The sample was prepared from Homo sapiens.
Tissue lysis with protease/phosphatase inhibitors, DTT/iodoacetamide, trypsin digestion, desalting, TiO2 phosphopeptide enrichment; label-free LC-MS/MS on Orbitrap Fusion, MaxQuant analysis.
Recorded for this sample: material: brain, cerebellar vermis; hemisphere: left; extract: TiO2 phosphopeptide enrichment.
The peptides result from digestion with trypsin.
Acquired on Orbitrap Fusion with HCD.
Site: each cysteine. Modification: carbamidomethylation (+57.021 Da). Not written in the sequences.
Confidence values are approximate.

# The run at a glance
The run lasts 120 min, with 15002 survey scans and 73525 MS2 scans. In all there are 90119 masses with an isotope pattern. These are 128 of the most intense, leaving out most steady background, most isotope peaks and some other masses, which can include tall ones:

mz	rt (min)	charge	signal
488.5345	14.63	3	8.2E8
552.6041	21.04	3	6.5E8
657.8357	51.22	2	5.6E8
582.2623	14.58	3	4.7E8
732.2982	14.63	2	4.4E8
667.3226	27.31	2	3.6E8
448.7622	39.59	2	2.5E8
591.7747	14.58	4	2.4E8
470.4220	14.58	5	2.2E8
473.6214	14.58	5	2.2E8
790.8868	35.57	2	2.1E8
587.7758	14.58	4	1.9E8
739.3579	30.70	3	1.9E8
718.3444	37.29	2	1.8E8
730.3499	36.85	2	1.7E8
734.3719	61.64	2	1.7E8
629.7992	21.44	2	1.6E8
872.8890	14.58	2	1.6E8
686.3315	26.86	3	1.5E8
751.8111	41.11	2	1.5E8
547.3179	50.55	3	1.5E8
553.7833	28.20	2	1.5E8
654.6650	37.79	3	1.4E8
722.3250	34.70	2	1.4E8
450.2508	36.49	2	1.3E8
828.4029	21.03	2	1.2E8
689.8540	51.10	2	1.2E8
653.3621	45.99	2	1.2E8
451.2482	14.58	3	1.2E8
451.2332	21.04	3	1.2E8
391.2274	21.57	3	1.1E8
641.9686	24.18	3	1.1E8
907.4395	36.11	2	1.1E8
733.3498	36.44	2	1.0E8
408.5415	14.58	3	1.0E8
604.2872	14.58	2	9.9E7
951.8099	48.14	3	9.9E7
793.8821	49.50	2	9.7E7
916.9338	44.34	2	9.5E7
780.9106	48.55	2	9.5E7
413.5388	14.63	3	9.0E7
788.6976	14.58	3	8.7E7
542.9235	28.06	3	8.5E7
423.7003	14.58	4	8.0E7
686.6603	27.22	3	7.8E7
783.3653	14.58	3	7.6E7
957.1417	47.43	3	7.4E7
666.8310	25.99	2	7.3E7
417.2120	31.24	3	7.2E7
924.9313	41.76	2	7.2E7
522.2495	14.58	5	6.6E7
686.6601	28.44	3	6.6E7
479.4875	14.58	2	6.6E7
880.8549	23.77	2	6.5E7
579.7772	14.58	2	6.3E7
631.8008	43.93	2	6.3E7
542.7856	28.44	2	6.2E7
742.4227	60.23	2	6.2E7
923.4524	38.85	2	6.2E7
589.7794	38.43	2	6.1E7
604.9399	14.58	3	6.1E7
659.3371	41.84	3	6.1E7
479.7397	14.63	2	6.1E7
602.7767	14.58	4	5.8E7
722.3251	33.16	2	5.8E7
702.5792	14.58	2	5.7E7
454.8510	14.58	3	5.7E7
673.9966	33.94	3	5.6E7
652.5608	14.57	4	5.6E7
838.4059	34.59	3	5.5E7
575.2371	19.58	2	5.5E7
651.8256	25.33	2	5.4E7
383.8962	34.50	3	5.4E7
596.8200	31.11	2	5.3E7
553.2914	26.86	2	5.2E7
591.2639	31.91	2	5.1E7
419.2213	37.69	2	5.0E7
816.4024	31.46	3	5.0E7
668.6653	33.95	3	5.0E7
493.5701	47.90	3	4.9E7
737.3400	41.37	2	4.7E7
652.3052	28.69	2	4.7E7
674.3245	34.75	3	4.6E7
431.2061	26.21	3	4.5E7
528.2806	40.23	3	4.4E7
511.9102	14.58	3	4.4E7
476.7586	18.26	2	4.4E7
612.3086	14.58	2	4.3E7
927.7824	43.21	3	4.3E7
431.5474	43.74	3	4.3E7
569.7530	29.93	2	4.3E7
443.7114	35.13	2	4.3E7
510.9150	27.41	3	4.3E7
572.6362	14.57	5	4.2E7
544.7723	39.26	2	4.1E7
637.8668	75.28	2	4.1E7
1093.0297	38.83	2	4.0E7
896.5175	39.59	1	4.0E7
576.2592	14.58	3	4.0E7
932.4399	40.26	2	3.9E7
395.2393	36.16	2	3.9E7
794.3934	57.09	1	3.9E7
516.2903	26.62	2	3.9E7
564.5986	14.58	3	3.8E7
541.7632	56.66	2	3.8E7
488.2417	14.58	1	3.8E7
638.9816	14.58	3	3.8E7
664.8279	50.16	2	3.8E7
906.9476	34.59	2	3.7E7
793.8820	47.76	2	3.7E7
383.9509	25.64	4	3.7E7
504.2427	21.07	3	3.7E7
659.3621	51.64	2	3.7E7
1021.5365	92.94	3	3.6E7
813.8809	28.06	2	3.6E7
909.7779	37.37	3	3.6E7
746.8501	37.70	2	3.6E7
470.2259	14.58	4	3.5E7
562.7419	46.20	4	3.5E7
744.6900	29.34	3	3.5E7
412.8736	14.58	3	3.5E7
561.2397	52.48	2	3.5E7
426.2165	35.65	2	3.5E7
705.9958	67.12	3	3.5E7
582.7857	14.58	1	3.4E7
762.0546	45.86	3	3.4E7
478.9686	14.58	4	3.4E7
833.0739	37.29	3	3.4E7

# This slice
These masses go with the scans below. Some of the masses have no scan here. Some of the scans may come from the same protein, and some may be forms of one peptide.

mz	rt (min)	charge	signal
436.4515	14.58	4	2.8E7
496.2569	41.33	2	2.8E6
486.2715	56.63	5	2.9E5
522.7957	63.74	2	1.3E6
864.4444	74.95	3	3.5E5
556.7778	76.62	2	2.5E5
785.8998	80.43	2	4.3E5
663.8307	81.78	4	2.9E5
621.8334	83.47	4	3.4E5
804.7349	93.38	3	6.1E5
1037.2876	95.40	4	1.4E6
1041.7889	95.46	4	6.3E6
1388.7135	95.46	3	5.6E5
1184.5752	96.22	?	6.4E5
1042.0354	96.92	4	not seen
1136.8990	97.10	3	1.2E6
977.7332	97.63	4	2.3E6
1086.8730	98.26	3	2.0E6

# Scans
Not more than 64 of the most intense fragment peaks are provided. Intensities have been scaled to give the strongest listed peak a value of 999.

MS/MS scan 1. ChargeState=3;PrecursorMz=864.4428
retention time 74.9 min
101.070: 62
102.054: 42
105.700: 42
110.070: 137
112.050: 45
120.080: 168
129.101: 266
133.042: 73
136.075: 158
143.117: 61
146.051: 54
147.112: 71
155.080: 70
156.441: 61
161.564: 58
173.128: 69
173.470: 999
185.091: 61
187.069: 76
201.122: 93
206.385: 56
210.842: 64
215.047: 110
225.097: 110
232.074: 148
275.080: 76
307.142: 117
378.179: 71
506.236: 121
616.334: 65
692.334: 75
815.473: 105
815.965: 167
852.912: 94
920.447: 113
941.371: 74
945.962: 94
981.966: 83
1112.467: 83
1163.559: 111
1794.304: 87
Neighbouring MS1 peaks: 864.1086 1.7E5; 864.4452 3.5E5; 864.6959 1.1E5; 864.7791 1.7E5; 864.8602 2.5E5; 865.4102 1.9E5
Top candidate: ACNCLLLKVNQIGSVTEAIQACK as its M+1 isotope
Confidence: likely
Source protein: Gamma-enolase (ENO2, P09104), if the peptide is right
Annotation:
101.070: 62 imm(Q)
102.054: 42 imm(E)
105.700: 42 unassigned
110.070: 137 unassigned
112.050: 45 unassigned
120.080: 168 unassigned
129.101: 266 y1-18
133.042: 73 imm(C(cam))
136.075: 158 unassigned
143.117: 61 unassigned
146.051: 54 unassigned
147.112: 71 y1
155.080: 70 unassigned
156.441: 61 unassigned
161.564: 58 unassigned
173.128: 69 unassigned
173.470: 999 unassigned
185.091: 61 unassigned
187.069: 76 unassigned
201.122: 93 unassigned
206.385: 56 unassigned
210.842: 64 unassigned
215.047: 110 unassigned
225.097: 110 unassigned
232.074: 148 b2
275.080: 76 unassigned
307.142: 117 y2
378.179: 71 y3
506.236: 121 y4
616.334: 65 unassigned
692.334: 75 unassigned
815.473: 105 unassigned
815.965: 167 unassigned
852.912: 94 unassigned
920.447: 113 y8
941.371: 74 unassigned
945.962: 94 unassigned
981.966: 83 unassigned
1112.467: 83 unassigned
1163.559: 111 y11
1794.304: 87 unassigned

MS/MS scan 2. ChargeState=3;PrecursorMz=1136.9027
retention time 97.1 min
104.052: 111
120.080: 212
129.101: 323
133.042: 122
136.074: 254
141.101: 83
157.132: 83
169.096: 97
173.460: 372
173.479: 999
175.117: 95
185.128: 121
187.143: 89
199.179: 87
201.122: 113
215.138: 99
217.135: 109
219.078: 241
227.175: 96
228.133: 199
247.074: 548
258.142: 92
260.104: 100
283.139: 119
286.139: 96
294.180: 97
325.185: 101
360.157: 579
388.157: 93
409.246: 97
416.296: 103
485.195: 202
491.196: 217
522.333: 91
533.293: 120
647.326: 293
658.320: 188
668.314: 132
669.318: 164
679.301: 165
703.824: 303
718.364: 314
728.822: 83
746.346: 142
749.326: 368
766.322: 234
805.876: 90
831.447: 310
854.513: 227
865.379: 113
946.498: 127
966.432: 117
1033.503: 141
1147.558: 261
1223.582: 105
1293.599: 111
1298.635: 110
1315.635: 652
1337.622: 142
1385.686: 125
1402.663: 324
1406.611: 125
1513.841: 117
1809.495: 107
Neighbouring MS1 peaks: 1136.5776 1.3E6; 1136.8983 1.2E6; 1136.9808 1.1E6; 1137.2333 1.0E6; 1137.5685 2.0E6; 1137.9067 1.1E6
Top candidate: DMLMQFVTKENCLILAVSPANSDLANSDALK
Confidence: confident
Source protein: Dynamin-1 (DNM1, Q05193)
Annotation:
104.052: 111 imm(M)
120.080: 212 imm(F)
129.101: 323 y1-18
133.042: 122 imm(C(cam))
136.074: 254 unassigned
141.101: 83 int PA-28
157.132: 83 int LA-28
169.096: 97 int PA
173.460: 372 unassigned
173.479: 999 unassigned
175.117: 95 unassigned
185.128: 121 int LA
187.143: 89 unassigned
199.179: 87 int LI-28
201.122: 113 int VT
215.138: 99 unassigned
217.135: 109 unassigned
219.078: 241 a2
227.175: 96 int LI
228.133: 199 unassigned
247.074: 548 b2
258.142: 92 y5-18^2+
260.104: 100 int MQ
283.139: 119 int PAN
286.139: 96 unassigned
294.180: 97 unassigned
325.185: 101 unassigned
360.157: 579 b3
388.157: 93 unassigned
409.246: 97 unassigned
416.296: 103 unassigned
485.195: 202 int PANSD
491.196: 217 b4
522.333: 91 unassigned
533.293: 120 y5
647.326: 293 y6
658.320: 188 y13^2+
668.314: 132 unassigned
669.318: 164 b11^2+
679.301: 165 unassigned
703.824: 303 unassigned
718.364: 314 y7
728.822: 83 unassigned
746.346: 142 unassigned
749.326: 368 b12^2+
766.322: 234 b6
805.876: 90 b13^2+
831.447: 310 y8
854.513: 227 unassigned
865.379: 113 b7
946.498: 127 y9
966.432: 117 b8
1033.503: 141 y10
1147.558: 261 y11
1223.582: 105 b10
1293.599: 111 unassigned
1298.635: 110 y13-17
1315.635: 652 y13
1337.622: 142 b11
1385.686: 125 unassigned
1402.663: 324 y14
1406.611: 125 unassigned
1513.841: 117 unassigned
1809.495: 107 unassigned

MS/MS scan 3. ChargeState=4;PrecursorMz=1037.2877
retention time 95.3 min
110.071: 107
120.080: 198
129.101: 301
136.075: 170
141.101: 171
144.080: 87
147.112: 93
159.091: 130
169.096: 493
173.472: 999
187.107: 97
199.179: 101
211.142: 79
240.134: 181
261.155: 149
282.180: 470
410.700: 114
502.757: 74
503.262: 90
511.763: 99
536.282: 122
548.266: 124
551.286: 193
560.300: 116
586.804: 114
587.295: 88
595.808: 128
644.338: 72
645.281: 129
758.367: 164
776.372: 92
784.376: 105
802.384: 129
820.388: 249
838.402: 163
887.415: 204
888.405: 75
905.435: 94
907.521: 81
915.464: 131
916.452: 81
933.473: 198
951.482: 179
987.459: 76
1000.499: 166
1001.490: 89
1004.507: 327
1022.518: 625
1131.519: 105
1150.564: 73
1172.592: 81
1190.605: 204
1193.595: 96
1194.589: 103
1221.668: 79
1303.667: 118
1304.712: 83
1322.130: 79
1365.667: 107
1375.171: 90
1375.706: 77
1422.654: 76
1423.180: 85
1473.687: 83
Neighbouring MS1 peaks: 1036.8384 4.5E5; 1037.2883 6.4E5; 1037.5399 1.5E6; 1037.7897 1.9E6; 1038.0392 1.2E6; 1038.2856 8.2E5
Top candidate: no confident match

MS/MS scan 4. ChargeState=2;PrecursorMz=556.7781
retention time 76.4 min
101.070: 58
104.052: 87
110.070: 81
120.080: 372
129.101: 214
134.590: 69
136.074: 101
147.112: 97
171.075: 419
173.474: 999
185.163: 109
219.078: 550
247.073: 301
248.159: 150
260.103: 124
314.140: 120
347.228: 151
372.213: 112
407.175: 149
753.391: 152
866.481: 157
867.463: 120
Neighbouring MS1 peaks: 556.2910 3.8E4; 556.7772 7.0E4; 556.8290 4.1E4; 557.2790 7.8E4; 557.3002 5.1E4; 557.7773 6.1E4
Top candidate: DMLMQFVTK
Confidence: confident
Source protein: Dynamin-1 (DNM1, Q05193)
Annotation:
101.070: 58 imm(Q)
104.052: 87 imm(M)
110.070: 81 unassigned
120.080: 372 imm(F)
129.101: 214 y1-18
134.590: 69 unassigned
136.074: 101 unassigned
147.112: 97 y1
171.075: 419 unassigned
173.474: 999 unassigned
185.163: 109 unassigned
219.078: 550 a2
247.073: 301 b2
248.159: 150 y2
260.103: 124 int MQ
314.140: 120 unassigned
347.228: 151 y3
372.213: 112 unassigned
407.175: 149 int MQF
753.391: 152 y6
866.481: 157 y7
867.463: 120 unassigned

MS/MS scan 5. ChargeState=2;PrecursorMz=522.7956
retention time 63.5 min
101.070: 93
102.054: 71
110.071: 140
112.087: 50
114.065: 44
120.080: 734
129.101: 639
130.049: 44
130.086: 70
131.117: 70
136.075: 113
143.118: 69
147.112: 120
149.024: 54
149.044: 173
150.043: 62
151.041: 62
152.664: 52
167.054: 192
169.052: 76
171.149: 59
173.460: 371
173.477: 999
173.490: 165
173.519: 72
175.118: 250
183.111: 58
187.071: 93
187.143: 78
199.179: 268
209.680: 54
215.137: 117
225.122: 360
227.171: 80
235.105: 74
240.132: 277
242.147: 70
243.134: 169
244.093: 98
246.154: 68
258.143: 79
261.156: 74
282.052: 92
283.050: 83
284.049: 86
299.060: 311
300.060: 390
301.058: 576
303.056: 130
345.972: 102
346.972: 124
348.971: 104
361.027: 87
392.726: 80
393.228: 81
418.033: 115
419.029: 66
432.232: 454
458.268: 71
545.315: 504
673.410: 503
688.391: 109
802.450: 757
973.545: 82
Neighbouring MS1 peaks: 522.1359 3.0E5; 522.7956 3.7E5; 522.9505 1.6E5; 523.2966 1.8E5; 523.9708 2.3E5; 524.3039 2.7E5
Top candidate: [+42.0106]-SIEKIWAR
Confidence: confident
Source protein: Gamma-enolase (ENO2, P09104)
Annotation:
101.070: 93 unassigned
102.054: 71 a1
110.071: 140 unassigned
112.087: 50 imm(R-17)
114.065: 44 unassigned
120.080: 734 unassigned
129.101: 639 unassigned
130.049: 44 b1
130.086: 70 unassigned
131.117: 70 unassigned
136.075: 113 unassigned
143.118: 69 unassigned
147.112: 120 unassigned
149.024: 54 unassigned
149.044: 173 unassigned
150.043: 62 unassigned
151.041: 62 unassigned
152.664: 52 unassigned
167.054: 192 unassigned
169.052: 76 unassigned
171.149: 59 unassigned
173.460: 371 unassigned
173.477: 999 unassigned
173.490: 165 unassigned
173.519: 72 unassigned
175.118: 250 y1
183.111: 58 unassigned
187.071: 93 unassigned
187.143: 78 unassigned
199.179: 268 unassigned
209.680: 54 unassigned
215.137: 117 a2
225.122: 360 b2-18
227.171: 80 unassigned
235.105: 74 unassigned
240.132: 277 unassigned
242.147: 70 unassigned
243.134: 169 b2
244.093: 98 unassigned
246.154: 68 y2
258.143: 79 unassigned
261.156: 74 unassigned
282.052: 92 unassigned
283.050: 83 unassigned
284.049: 86 unassigned
299.060: 311 unassigned
300.060: 390 unassigned
301.058: 576 unassigned
303.056: 130 unassigned
345.972: 102 unassigned
346.972: 124 unassigned
348.971: 104 unassigned
361.027: 87 unassigned
392.726: 80 y6-18^2+
393.228: 81 y6-18^2+ 13C
418.033: 115 unassigned
419.029: 66 unassigned
432.232: 454 y3
458.268: 71 y7^2+
545.315: 504 y4
673.410: 503 y5
688.391: 109 unassigned
802.450: 757 y6
973.545: 82 unassigned

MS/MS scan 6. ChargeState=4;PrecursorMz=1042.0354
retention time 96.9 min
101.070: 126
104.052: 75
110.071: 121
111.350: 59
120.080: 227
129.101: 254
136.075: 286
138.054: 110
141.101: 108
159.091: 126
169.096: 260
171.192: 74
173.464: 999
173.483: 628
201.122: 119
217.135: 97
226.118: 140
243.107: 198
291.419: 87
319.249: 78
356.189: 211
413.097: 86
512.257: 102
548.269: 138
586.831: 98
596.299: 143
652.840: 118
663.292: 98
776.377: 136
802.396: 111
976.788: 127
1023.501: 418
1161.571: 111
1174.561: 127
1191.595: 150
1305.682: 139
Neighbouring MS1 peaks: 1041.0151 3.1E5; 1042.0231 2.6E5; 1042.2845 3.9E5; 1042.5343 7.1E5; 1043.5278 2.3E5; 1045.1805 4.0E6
Top candidate: AVDHIN[+0.9840]STIAPALISSGLSVVEQEKLDNLMLELDGTENK
Confidence: possible
Source protein: Gamma-enolase (ENO2, P09104), if the peptide is right
Annotation:
101.070: 126 imm(Q)
104.052: 75 imm(M)
110.071: 121 imm(H)
111.350: 59 unassigned
120.080: 227 unassigned
129.101: 254 y1-18
136.075: 286 unassigned
138.054: 110 unassigned
141.101: 108 unassigned
159.091: 126 unassigned
169.096: 260 unassigned
171.192: 74 unassigned
173.464: 999 unassigned
173.483: 628 unassigned
201.122: 119 unassigned
217.135: 97 unassigned
226.118: 140 unassigned
243.107: 198 unassigned
291.419: 87 unassigned
319.249: 78 unassigned
356.189: 211 unassigned
413.097: 86 unassigned
512.257: 102 b10^2+
548.269: 138 y5
586.831: 98 unassigned
596.299: 143 b12^2+
652.840: 118 b13^2+
663.292: 98 y6
776.377: 136 y7
802.396: 111 unassigned
976.788: 127 unassigned
1023.501: 418 b10
1161.571: 111 unassigned
1174.561: 127 b12-17
1191.595: 150 b12
1305.682: 139 unassigned

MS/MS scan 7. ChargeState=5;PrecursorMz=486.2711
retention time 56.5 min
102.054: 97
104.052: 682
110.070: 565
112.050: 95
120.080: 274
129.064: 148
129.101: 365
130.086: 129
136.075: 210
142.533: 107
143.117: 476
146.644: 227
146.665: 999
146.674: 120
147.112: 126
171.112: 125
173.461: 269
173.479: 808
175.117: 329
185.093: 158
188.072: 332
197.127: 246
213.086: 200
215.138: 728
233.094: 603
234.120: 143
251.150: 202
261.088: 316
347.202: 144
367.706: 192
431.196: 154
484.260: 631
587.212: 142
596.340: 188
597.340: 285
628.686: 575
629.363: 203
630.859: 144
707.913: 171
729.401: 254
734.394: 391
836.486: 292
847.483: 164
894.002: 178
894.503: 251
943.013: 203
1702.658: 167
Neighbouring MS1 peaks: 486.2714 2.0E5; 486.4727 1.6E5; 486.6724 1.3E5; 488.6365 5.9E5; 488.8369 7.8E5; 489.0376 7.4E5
Top candidate: MEIGLPDEKGRLQILHIHTAR
Confidence: confident
Source protein: Vesicle-fusing ATPase (NSF, P46459)
Annotation:
102.054: 97 imm(E)
104.052: 682 imm(M)
110.070: 565 imm(H)
112.050: 95 unassigned
120.080: 274 unassigned
129.064: 148 unassigned
129.101: 365 unassigned
130.086: 129 unassigned
136.075: 210 unassigned
142.533: 107 unassigned
143.117: 476 int IG-28
146.644: 227 unassigned
146.665: 999 unassigned
146.674: 120 unassigned
147.112: 126 unassigned
171.112: 125 int IG
173.461: 269 unassigned
173.479: 808 unassigned
175.117: 329 y1
185.093: 158 int PD-28
188.072: 332 unassigned
197.127: 246 unassigned
213.086: 200 int PD
215.138: 728 unassigned
233.094: 603 a2
234.120: 143 y4-17^2+
251.150: 202 int LH
261.088: 316 b2
347.202: 144 y3
367.706: 192 y6^2+
431.196: 154 b4
484.260: 631 y4
587.212: 142 unassigned
596.340: 188 y15^3+
597.340: 285 y5
628.686: 575 y16^3+
629.363: 203 unassigned
630.859: 144 unassigned
707.913: 171 y12^2+
729.401: 254 unassigned
734.394: 391 y6
836.486: 292 y14^2+
847.483: 164 y7
894.002: 178 y15^2+
894.503: 251 y15^2+ 13C
943.013: 203 unassigned
1702.658: 167 unassigned

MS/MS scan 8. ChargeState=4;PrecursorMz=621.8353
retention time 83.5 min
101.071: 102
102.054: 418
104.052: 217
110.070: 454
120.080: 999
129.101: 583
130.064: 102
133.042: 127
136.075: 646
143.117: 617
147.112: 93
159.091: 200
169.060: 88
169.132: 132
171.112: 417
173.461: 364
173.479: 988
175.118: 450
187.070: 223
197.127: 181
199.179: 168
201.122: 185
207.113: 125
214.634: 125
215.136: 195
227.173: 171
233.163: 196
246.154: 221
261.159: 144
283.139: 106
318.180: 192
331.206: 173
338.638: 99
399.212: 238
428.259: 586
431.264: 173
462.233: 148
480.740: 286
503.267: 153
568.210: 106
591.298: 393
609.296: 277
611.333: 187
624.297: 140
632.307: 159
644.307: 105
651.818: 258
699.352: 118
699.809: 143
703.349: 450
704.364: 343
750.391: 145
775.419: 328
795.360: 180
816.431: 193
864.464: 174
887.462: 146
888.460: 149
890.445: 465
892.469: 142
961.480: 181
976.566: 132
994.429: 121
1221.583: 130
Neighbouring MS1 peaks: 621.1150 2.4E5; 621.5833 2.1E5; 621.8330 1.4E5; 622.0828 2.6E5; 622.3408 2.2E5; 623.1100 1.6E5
Top candidate: LGANSGLHIIIFDEIDAICKQR as its M+1 isotope
Confidence: probable
Source protein: Vesicle-fusing ATPase (NSF, P46459)
Annotation:
101.071: 102 imm(Q)
102.054: 418 imm(E)
104.052: 217 unassigned
110.070: 454 imm(H)
120.080: 999 imm(F)
129.101: 583 unassigned
130.064: 102 unassigned
133.042: 127 imm(C(cam))
136.075: 646 unassigned
143.117: 617 a2
147.112: 93 unassigned
159.091: 200 unassigned
169.060: 88 unassigned
169.132: 132 unassigned
171.112: 417 b2
173.461: 364 unassigned
173.479: 988 unassigned
175.118: 450 y1
187.070: 223 unassigned
197.127: 181 unassigned
199.179: 168 unassigned
201.122: 185 unassigned
207.113: 125 unassigned
214.634: 125 unassigned
215.136: 195 unassigned
227.173: 171 unassigned
233.163: 196 unassigned
246.154: 221 unassigned
261.159: 144 unassigned
283.139: 106 unassigned
318.180: 192 unassigned
331.206: 173 unassigned
338.638: 99 unassigned
399.212: 238 unassigned
428.259: 586 unassigned
431.264: 173 y3
462.233: 148 unassigned
480.740: 286 unassigned
503.267: 153 y12^3+
568.210: 106 unassigned
591.298: 393 y4
609.296: 277 unassigned
611.333: 187 unassigned
624.297: 140 y10^2+
632.307: 159 unassigned
644.307: 105 unassigned
651.818: 258 unassigned
699.352: 118 unassigned
699.809: 143 unassigned
703.349: 450 unassigned
704.364: 343 unassigned
750.391: 145 b8
775.419: 328 y6
795.360: 180 unassigned
816.431: 193 unassigned
864.464: 174 unassigned
887.462: 146 unassigned
888.460: 149 unassigned
890.445: 465 y7
892.469: 142 unassigned
961.480: 181 unassigned
976.566: 132 b10
994.429: 121 unassigned
1221.583: 130 unassigned

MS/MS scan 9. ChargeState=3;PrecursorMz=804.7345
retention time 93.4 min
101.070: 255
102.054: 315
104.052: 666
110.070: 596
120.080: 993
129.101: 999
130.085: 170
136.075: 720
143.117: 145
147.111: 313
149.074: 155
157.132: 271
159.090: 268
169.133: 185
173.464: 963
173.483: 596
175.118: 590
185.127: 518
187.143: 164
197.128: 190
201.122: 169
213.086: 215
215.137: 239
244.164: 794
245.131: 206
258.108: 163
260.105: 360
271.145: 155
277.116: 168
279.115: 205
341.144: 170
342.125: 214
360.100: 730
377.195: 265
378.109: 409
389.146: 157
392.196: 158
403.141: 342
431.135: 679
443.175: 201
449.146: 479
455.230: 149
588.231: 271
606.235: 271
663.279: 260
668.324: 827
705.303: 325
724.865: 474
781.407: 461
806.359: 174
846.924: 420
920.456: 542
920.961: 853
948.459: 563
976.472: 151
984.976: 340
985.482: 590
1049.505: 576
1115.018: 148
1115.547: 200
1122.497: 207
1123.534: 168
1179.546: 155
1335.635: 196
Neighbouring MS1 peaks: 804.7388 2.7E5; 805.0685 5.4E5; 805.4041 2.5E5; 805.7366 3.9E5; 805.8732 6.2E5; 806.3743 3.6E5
Top candidate: LAMQEFMILPVGAESFRDAMR
Confidence: probable
Source protein: Gamma-enolase (ENO2, P09104)
Annotation:
101.070: 255 imm(Q)
102.054: 315 imm(E)
104.052: 666 imm(M)
110.070: 596 unassigned
120.080: 993 imm(F)
129.101: 999 unassigned
130.085: 170 unassigned
136.075: 720 unassigned
143.117: 145 unassigned
147.111: 313 unassigned
149.074: 155 unassigned
157.132: 271 a2
159.090: 268 unassigned
169.133: 185 unassigned
173.464: 963 unassigned
173.483: 596 unassigned
175.118: 590 y1
185.127: 518 b2
187.143: 164 unassigned
197.128: 190 unassigned
201.122: 169 unassigned
213.086: 215 unassigned
215.137: 239 unassigned
244.164: 794 unassigned
245.131: 206 unassigned
258.108: 163 int GAE
260.105: 360 unassigned
271.145: 155 unassigned
277.116: 168 unassigned
279.115: 205 unassigned
341.144: 170 unassigned
342.125: 214 unassigned
360.100: 730 unassigned
377.195: 265 y3
378.109: 409 unassigned
389.146: 157 int MQE
392.196: 158 int FMI
403.141: 342 unassigned
431.135: 679 unassigned
443.175: 201 unassigned
449.146: 479 unassigned
455.230: 149 unassigned
588.231: 271 unassigned
606.235: 271 unassigned
663.279: 260 unassigned
668.324: 827 y12^2+
705.303: 325 unassigned
724.865: 474 y13^2+
781.407: 461 y14^2+
806.359: 174 unassigned
846.924: 420 y15^2+
920.456: 542 y16^2+
920.961: 853 y16^2+ 13C
948.459: 563 unassigned
976.472: 151 y17-17^2+
984.976: 340 y17^2+
985.482: 590 y17^2+ 13C
1049.505: 576 unassigned
1115.018: 148 unassigned
1115.547: 200 unassigned
1122.497: 207 y10-17
1123.534: 168 unassigned
1179.546: 155 unassigned
1335.635: 196 y12

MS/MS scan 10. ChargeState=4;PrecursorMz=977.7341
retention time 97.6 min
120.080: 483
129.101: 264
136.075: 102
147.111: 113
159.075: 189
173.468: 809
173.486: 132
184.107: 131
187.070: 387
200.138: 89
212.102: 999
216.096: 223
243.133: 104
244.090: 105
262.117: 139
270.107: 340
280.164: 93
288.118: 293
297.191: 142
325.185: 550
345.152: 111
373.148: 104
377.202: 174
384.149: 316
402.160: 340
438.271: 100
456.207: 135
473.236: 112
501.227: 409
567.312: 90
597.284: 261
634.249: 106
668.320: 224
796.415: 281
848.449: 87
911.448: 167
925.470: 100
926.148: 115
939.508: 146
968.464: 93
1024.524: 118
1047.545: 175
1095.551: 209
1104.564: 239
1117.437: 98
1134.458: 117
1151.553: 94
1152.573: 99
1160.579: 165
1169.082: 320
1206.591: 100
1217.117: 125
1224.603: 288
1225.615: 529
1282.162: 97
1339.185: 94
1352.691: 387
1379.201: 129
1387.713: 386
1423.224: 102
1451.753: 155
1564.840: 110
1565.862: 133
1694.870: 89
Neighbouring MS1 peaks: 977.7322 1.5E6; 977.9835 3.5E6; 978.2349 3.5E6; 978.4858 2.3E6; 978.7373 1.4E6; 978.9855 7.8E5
Top candidate: DATNVGDEGGFAPNILENSEALELVKEAIDKAGYTEK
Confidence: confident
Source protein: Gamma-enolase (ENO2, P09104)
Annotation:
120.080: 483 imm(F)
129.101: 264 y1-18
136.075: 102 imm(Y)
147.111: 113 y1
159.075: 189 a2
173.468: 809 unassigned
173.486: 132 unassigned
184.107: 131 int PN-28
187.070: 387 b2
200.138: 89 int KA
212.102: 999 int PN
216.096: 223 int TN
243.133: 104 int LE
244.090: 105 int EN
262.117: 139 y4-17^2+
270.107: 340 b3-18
280.164: 93 unassigned
288.118: 293 b3
297.191: 142 unassigned
325.185: 550 int PNI
345.152: 111 unassigned
373.148: 104 unassigned
377.202: 174 y3
384.149: 316 b4-18
402.160: 340 b4
438.271: 100 unassigned
456.207: 135 unassigned
473.236: 112 unassigned
501.227: 409 b5
567.312: 90 int PNILE
597.284: 261 y5
634.249: 106 unassigned
668.320: 224 y6
796.415: 281 y7
848.449: 87 unassigned
911.448: 167 y8
925.470: 100 y25^3+
926.148: 115 unassigned
939.508: 146 y17^2+
968.464: 93 unassigned
1024.524: 118 y9
1047.545: 175 y19^2+
1095.551: 209 y10
1104.564: 239 y20^2+
1117.437: 98 b12-17
1134.458: 117 b12
1151.553: 94 unassigned
1152.573: 99 unassigned
1160.579: 165 y21-17^2+
1169.082: 320 y21^2+
1206.591: 100 y11-18
1217.117: 125 y22-17^2+
1224.603: 288 y11
1225.615: 529 y22^2+
1282.162: 97 y23^2+
1339.185: 94 y24^2+
1352.691: 387 y12
1379.201: 129 y25-17^2+
1387.713: 386 y25^2+
1423.224: 102 y26^2+
1451.753: 155 y13
1564.840: 110 y14
1565.862: 133 unassigned
1694.870: 89 unassigned

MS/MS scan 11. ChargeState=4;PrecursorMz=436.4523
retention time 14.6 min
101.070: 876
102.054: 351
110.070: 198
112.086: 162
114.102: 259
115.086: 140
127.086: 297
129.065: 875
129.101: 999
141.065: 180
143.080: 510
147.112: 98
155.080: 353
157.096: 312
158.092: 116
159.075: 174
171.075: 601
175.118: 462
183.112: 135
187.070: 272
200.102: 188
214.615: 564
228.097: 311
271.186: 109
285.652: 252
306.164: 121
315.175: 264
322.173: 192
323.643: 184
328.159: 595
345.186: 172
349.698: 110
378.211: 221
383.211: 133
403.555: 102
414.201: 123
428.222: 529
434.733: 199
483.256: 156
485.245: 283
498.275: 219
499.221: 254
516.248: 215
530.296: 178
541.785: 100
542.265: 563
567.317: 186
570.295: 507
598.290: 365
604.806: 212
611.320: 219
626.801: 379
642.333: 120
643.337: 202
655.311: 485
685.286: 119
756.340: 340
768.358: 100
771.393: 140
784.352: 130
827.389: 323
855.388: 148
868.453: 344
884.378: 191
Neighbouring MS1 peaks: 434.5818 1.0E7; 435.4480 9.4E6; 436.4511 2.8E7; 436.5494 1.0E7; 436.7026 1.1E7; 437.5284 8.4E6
Top candidate: QQQDTCNSGIADIHR
Confidence: possible
Source protein: Protein TASOR (TASOR, Q9UK61), if the peptide is right
Annotation:
101.070: 876 a1
102.054: 351 unassigned
110.070: 198 imm(H)
112.086: 162 imm(R-17)
114.102: 259 unassigned
115.086: 140 unassigned
127.086: 297 unassigned
129.065: 875 unassigned
129.101: 999 unassigned
141.065: 180 unassigned
143.080: 510 unassigned
147.112: 98 unassigned
155.080: 353 unassigned
157.096: 312 unassigned
158.092: 116 y1-17
159.075: 174 unassigned
171.075: 601 unassigned
175.118: 462 y1
183.112: 135 unassigned
187.070: 272 unassigned
200.102: 188 unassigned
214.615: 564 unassigned
228.097: 311 unassigned
271.186: 109 unassigned
285.652: 252 unassigned
306.164: 121 y5^2+
315.175: 264 unassigned
322.173: 192 unassigned
323.643: 184 unassigned
328.159: 595 unassigned
345.186: 172 unassigned
349.698: 110 unassigned
378.211: 221 unassigned
383.211: 133 unassigned
403.555: 102 unassigned
414.201: 123 unassigned
428.222: 529 unassigned
434.733: 199 y8^2+
483.256: 156 unassigned
485.245: 283 unassigned
498.275: 219 unassigned
499.221: 254 unassigned
516.248: 215 unassigned
530.296: 178 unassigned
541.785: 100 unassigned
542.265: 563 unassigned
567.317: 186 unassigned
570.295: 507 unassigned
598.290: 365 unassigned
604.806: 212 unassigned
611.320: 219 y5
626.801: 379 unassigned
642.333: 120 unassigned
643.337: 202 unassigned
655.311: 485 unassigned
685.286: 119 unassigned
756.340: 340 unassigned
768.358: 100 unassigned
771.393: 140 unassigned
784.352: 130 unassigned
827.389: 323 unassigned
855.388: 148 unassigned
868.453: 344 y8
884.378: 191 unassigned

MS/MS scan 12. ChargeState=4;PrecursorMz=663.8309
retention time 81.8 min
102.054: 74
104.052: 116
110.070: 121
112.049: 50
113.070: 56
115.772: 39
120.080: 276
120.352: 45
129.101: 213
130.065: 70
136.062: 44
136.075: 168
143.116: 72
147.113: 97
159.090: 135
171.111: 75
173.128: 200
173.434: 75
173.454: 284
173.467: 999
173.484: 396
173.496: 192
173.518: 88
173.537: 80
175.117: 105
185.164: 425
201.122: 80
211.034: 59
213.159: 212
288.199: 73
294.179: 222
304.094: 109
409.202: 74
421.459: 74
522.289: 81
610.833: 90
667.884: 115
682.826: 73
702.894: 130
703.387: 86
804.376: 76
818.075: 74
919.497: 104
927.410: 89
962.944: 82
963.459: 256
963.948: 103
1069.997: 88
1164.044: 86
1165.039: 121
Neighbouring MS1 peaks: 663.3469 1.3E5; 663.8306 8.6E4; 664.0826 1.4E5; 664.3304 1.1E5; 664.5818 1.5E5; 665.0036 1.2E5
Top candidate: IVIGMDVAASEFYRDGKYDLDFK
Confidence: probable
Source protein: Gamma-enolase (ENO2, P09104)
Annotation:
102.054: 74 imm(E)
104.052: 116 imm(M)
110.070: 121 unassigned
112.049: 50 unassigned
113.070: 56 unassigned
115.772: 39 unassigned
120.080: 276 imm(F)
120.352: 45 unassigned
129.101: 213 y1-18
130.065: 70 unassigned
136.062: 44 unassigned
136.075: 168 imm(Y)
143.116: 72 unassigned
147.113: 97 y1
159.090: 135 unassigned
171.111: 75 unassigned
173.128: 200 unassigned
173.434: 75 unassigned
173.454: 284 unassigned
173.467: 999 unassigned
173.484: 396 unassigned
173.496: 192 unassigned
173.518: 88 unassigned
173.537: 80 unassigned
175.117: 105 unassigned
185.164: 425 a2
201.122: 80 unassigned
211.034: 59 unassigned
213.159: 212 b2
288.199: 73 unassigned
294.179: 222 y2
304.094: 109 int GMD
409.202: 74 y3
421.459: 74 unassigned
522.289: 81 y4
610.833: 90 unassigned
667.884: 115 unassigned
682.826: 73 unassigned
702.894: 130 unassigned
703.387: 86 unassigned
804.376: 76 unassigned
818.075: 74 unassigned
919.497: 104 unassigned
927.410: 89 unassigned
962.944: 82 y16^2+
963.459: 256 unassigned
963.948: 103 unassigned
1069.997: 88 y18^2+
1164.044: 86 y20^2+
1165.039: 121 unassigned

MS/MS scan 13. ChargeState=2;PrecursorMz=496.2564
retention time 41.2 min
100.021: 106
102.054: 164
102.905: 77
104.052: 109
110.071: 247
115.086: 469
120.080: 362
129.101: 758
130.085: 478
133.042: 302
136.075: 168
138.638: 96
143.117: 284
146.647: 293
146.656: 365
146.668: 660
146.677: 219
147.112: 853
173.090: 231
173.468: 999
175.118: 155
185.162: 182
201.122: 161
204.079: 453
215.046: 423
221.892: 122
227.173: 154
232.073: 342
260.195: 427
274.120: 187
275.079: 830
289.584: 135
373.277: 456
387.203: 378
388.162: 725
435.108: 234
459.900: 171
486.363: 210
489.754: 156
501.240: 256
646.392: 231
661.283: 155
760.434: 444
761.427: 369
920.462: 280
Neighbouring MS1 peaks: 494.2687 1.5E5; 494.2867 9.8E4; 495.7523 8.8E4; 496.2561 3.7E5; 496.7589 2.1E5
Top candidate: ACNCLLLK
Confidence: confident
Source protein: Gamma-enolase (ENO2, P09104) (or a close relative)
Annotation:
100.021: 106 unassigned
102.054: 164 unassigned
102.905: 77 unassigned
104.052: 109 unassigned
110.071: 247 unassigned
115.086: 469 unassigned
120.080: 362 unassigned
129.101: 758 y1-18
130.085: 478 y1-17
133.042: 302 imm(C(cam))
136.075: 168 unassigned
138.638: 96 unassigned
143.117: 284 unassigned
146.647: 293 unassigned
146.656: 365 unassigned
146.668: 660 unassigned
146.677: 219 unassigned
147.112: 853 y1
173.090: 231 unassigned
173.468: 999 unassigned
175.118: 155 unassigned
185.162: 182 unassigned
201.122: 161 unassigned
204.079: 453 a2
215.046: 423 unassigned
221.892: 122 unassigned
227.173: 154 unassigned
232.073: 342 b2
260.195: 427 y2
274.120: 187 unassigned
275.079: 830 unassigned
289.584: 135 unassigned
373.277: 456 y3
387.203: 378 int CLL
388.162: 725 int NCL
435.108: 234 int CNC
459.900: 171 unassigned
486.363: 210 y4
489.754: 156 unassigned
501.240: 256 unassigned
646.392: 231 y5
661.283: 155 unassigned
760.434: 444 y6
761.427: 369 unassigned
920.462: 280 y7

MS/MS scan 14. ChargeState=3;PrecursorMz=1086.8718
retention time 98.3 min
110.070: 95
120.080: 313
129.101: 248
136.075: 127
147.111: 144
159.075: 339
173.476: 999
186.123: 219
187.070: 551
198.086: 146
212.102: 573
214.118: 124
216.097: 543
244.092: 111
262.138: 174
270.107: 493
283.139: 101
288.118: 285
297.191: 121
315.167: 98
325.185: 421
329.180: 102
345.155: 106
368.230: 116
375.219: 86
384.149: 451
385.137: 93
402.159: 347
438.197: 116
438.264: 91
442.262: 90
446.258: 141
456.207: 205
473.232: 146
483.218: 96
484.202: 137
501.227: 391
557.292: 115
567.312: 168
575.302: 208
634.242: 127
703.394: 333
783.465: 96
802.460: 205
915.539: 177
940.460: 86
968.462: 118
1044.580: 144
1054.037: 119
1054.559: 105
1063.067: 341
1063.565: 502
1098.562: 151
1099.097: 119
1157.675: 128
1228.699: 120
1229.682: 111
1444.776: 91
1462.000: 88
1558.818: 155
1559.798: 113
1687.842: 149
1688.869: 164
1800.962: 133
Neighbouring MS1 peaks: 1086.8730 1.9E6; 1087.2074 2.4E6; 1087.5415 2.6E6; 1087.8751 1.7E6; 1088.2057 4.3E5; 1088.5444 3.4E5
Compared with scan 10, this peptide measures about 649.31 Da lighter. Shared peaks include scan 10's b2, b3, b4, b5 and y1. Moved by the same mass: scan 10's y8 to 262.138 (y2 here), y9 to 375.219 (y3 here), y11 to 575.302 (y5 here), y12 to 703.394 (y6 here), y14 to 915.539 (y8 here).
Top candidate: DATNVGDEGGFAPNILENSEALELVKEAIDK
Confidence: confident
Source protein: Gamma-enolase (ENO2, P09104)
Annotation:
110.070: 95 unassigned
120.080: 313 imm(F)
129.101: 248 y1-18
136.075: 127 unassigned
147.111: 144 y1
159.075: 339 a2
173.476: 999 unassigned
186.123: 219 int NV-28
187.070: 551 b2
198.086: 146 int TN-18
212.102: 573 int PN
214.118: 124 int NV
216.097: 543 int TN
244.092: 111 int EN
262.138: 174 y2
270.107: 493 b3-18
283.139: 101 int APN
288.118: 285 b3
297.191: 121 unassigned
315.167: 98 unassigned
325.185: 421 int PNI
329.180: 102 int KEA
345.155: 106 unassigned
368.230: 116 unassigned
375.219: 86 y3
384.149: 451 b4-18
385.137: 93 b4-17
402.159: 347 b4
438.197: 116 unassigned
438.264: 91 unassigned
442.262: 90 int KEAI
446.258: 141 y4
456.207: 205 unassigned
473.232: 146 a5
483.218: 96 b5-18
484.202: 137 b5-17
501.227: 391 b5
557.292: 115 y5-18
567.312: 168 int PNILE
575.302: 208 y5
634.242: 127 unassigned
703.394: 333 y6
783.465: 96 unassigned
802.460: 205 y7
915.539: 177 y8
940.460: 86 unassigned
968.462: 118 unassigned
1044.580: 144 y9
1054.037: 119 unassigned
1054.559: 105 y19-17^2+
1063.067: 341 y19^2+
1063.565: 502 y19^2+ 13C
1098.562: 151 unassigned
1099.097: 119 unassigned
1157.675: 128 y10
1228.699: 120 y11
1229.682: 111 unassigned
1444.776: 91 y13
1462.000: 88 unassigned
1558.818: 155 y14
1559.798: 113 unassigned
1687.842: 149 y15
1688.869: 164 unassigned
1800.962: 133 y16

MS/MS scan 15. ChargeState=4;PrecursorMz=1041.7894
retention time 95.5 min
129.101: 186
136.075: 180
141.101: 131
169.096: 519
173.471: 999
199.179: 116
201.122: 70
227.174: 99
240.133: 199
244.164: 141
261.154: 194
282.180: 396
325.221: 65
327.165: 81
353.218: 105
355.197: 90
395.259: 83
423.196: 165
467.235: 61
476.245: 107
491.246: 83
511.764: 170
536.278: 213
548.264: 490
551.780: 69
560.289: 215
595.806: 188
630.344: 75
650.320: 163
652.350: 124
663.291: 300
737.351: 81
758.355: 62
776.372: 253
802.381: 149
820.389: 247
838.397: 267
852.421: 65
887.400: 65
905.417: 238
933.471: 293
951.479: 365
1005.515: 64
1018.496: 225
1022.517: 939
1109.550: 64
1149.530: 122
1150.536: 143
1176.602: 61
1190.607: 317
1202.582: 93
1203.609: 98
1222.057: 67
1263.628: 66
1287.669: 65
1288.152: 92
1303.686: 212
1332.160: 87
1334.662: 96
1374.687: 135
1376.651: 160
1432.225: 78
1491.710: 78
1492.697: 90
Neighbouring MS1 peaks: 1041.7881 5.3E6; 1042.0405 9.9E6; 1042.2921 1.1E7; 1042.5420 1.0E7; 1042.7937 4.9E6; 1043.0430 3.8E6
Top candidate: AVDHINSTIAPALISSGLSVVEQEKLDNLMLELDGTENK
Confidence: confident
Source protein: Gamma-enolase (ENO2, P09104)
Annotation:
129.101: 186 y1-18
136.075: 180 unassigned
141.101: 131 int AP-28
169.096: 519 int AP
173.471: 999 unassigned
199.179: 116 int LI-28
201.122: 70 int IS
227.174: 99 int LI
240.133: 199 int APA
244.164: 141 unassigned
261.154: 194 y2
282.180: 396 int IAP
325.221: 65 unassigned
327.165: 81 unassigned
353.218: 105 int IAPA
355.197: 90 unassigned
395.259: 83 unassigned
423.196: 165 b4
467.235: 61 b9-18^2+
476.245: 107 b9^2+
491.246: 83 y4
511.764: 170 b10^2+
536.278: 213 b5
548.264: 490 y5
551.780: 69 b11-17^2+
560.289: 215 b11^2+
595.806: 188 b12^2+
630.344: 75 unassigned
650.320: 163 b6
652.350: 124 b13^2+
663.291: 300 y6
737.351: 81 b7
758.355: 62 y7-18
776.372: 253 y7
802.381: 149 unassigned
820.389: 247 b8-18
838.397: 267 b8
852.421: 65 unassigned
887.400: 65 y8-18
905.417: 238 y8
933.471: 293 b9-18
951.479: 365 b9
1005.515: 64 unassigned
1018.496: 225 y9
1022.517: 939 b10
1109.550: 64 y19^2+
1149.530: 122 y10
1150.536: 143 y10 13C
1176.602: 61 unassigned
1190.607: 317 b12
1202.582: 93 y21^2+
1203.609: 98 unassigned
1222.057: 67 unassigned
1263.628: 66 unassigned
1287.669: 65 unassigned
1288.152: 92 unassigned
1303.686: 212 b13
1332.160: 87 unassigned
1334.662: 96 unassigned
1374.687: 135 y25^2+
1376.651: 160 y12
1432.225: 78 unassigned
1491.710: 78 unassigned
1492.697: 90 unassigned

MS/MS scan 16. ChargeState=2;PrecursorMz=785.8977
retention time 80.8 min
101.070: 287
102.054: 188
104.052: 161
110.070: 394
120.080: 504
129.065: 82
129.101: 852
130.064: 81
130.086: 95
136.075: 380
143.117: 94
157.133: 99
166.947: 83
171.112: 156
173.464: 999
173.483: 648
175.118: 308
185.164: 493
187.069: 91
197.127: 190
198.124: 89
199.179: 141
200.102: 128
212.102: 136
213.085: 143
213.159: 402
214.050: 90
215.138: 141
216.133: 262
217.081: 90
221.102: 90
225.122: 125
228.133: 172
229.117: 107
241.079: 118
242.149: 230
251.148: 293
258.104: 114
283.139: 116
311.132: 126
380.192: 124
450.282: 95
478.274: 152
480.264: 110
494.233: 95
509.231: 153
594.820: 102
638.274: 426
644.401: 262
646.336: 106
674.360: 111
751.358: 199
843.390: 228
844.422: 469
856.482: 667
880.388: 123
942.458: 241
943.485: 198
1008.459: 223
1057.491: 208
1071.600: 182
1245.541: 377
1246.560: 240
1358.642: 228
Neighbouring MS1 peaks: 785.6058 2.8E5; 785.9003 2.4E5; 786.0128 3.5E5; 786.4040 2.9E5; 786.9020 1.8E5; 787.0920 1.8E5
Top candidate: IVIGMDVAASEFYR
Confidence: probable
Source protein: Gamma-enolase (ENO2, P09104)
Annotation:
101.070: 287 unassigned
102.054: 188 imm(E)
104.052: 161 imm(M)
110.070: 394 unassigned
120.080: 504 imm(F)
129.065: 82 unassigned
129.101: 852 unassigned
130.064: 81 unassigned
130.086: 95 unassigned
136.075: 380 imm(Y)
143.117: 94 unassigned
157.133: 99 unassigned
166.947: 83 unassigned
171.112: 156 unassigned
173.464: 999 unassigned
173.483: 648 unassigned
175.118: 308 y1
185.164: 493 a2
187.069: 91 unassigned
197.127: 190 unassigned
198.124: 89 unassigned
199.179: 141 unassigned
200.102: 128 unassigned
212.102: 136 unassigned
213.085: 143 unassigned
213.159: 402 b2
214.050: 90 unassigned
215.138: 141 unassigned
216.133: 262 unassigned
217.081: 90 unassigned
221.102: 90 unassigned
225.122: 125 unassigned
228.133: 172 unassigned
229.117: 107 unassigned
241.079: 118 unassigned
242.149: 230 int VAA
251.148: 293 unassigned
258.104: 114 unassigned
283.139: 116 unassigned
311.132: 126 unassigned
380.192: 124 unassigned
450.282: 95 unassigned
478.274: 152 unassigned
480.264: 110 unassigned
494.233: 95 unassigned
509.231: 153 unassigned
594.820: 102 unassigned
638.274: 426 unassigned
644.401: 262 unassigned
646.336: 106 unassigned
674.360: 111 unassigned
751.358: 199 unassigned
843.390: 228 y7
844.422: 469 unassigned
856.482: 667 unassigned
880.388: 123 unassigned
942.458: 241 y8
943.485: 198 unassigned
1008.459: 223 unassigned
1057.491: 208 y9
1071.600: 182 unassigned
1245.541: 377 y11
1246.560: 240 unassigned
1358.642: 228 y12
Probable second peptide in the scan: LHEEEIQELQAQIQEQHVQIDVDVSKPDLTAALR [z=5] - 251.148 -> b2, 380.192 -> b3, 509.231 -> b4, 638.274 -> b5, 644.401 -> y6, 751.358 -> b6, 856.482 -> y8, 1008.459 -> b8

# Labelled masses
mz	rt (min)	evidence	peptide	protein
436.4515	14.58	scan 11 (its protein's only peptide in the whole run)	QQQDTCNSGIADIHR (uncertain)	TASOR, if the peptide is right (rests on one peptide)
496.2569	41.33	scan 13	ACNCLLLK	ENO2 (or a close relative)
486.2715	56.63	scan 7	MEIGLPDEKGRLQILHIHTAR	NSF
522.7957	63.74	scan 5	[+42.0106]-SIEKIWAR	ENO2
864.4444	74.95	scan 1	ACNCLLLKVNQIGSVTEAIQACK as its M+1 isotope (uncertain)	ENO2, if the peptide is right
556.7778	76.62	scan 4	DMLMQFVTK	DNM1
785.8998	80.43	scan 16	IVIGMDVAASEFYR	ENO2
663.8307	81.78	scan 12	IVIGMDVAASEFYRDGKYDLDFK	ENO2
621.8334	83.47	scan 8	LGANSGLHIIIFDEIDAICKQR as its M+1 isotope	NSF
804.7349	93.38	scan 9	LAMQEFMILPVGAESFRDAMR	ENO2
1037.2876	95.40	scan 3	unassigned	-
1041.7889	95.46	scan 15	AVDHINSTIAPALISSGLSVVEQEKLDNLMLELDGTENK	ENO2
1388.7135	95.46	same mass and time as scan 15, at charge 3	AVDHINSTIAPALISSGLSVVEQEKLDNLMLELDGTENK	ENO2
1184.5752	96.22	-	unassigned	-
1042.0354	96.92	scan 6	AVDHIN[+0.9840]STIAPALISSGLSVVEQEKLDNLMLELDGTENK (uncertain)	ENO2, if the peptide is right
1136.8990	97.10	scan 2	DMLMQFVTKENCLILAVSPANSDLANSDALK	DNM1
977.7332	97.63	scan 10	DATNVGDEGGFAPNILENSEALELVKEAIDKAGYTEK	ENO2
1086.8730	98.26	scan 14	DATNVGDEGGFAPNILENSEALELVKEAIDK	ENO2

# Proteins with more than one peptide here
- Scans 2 and 4: 2 peptides of Dynamin-1 (DNM1, Q05193). These scans cover residues 158-188 of its 864 residues.
- Scans 5, 9, 10, 12, 13, 14, 15 and 16: 8 peptides of Gamma-enolase (ENO2, P09104). These scans cover residues 2-9, 65-103, 163-183, 203-262 and 336-343 of its 434 residues. 1 of the peptides could also come from a close relative. Scans 1 and 6 may belong here too.
- Scans 7 and 8: 2 peptides of Vesicle-fusing ATPase (NSF, P46459). These scans cover residues 316-337 and 393-413 of its 744 residues.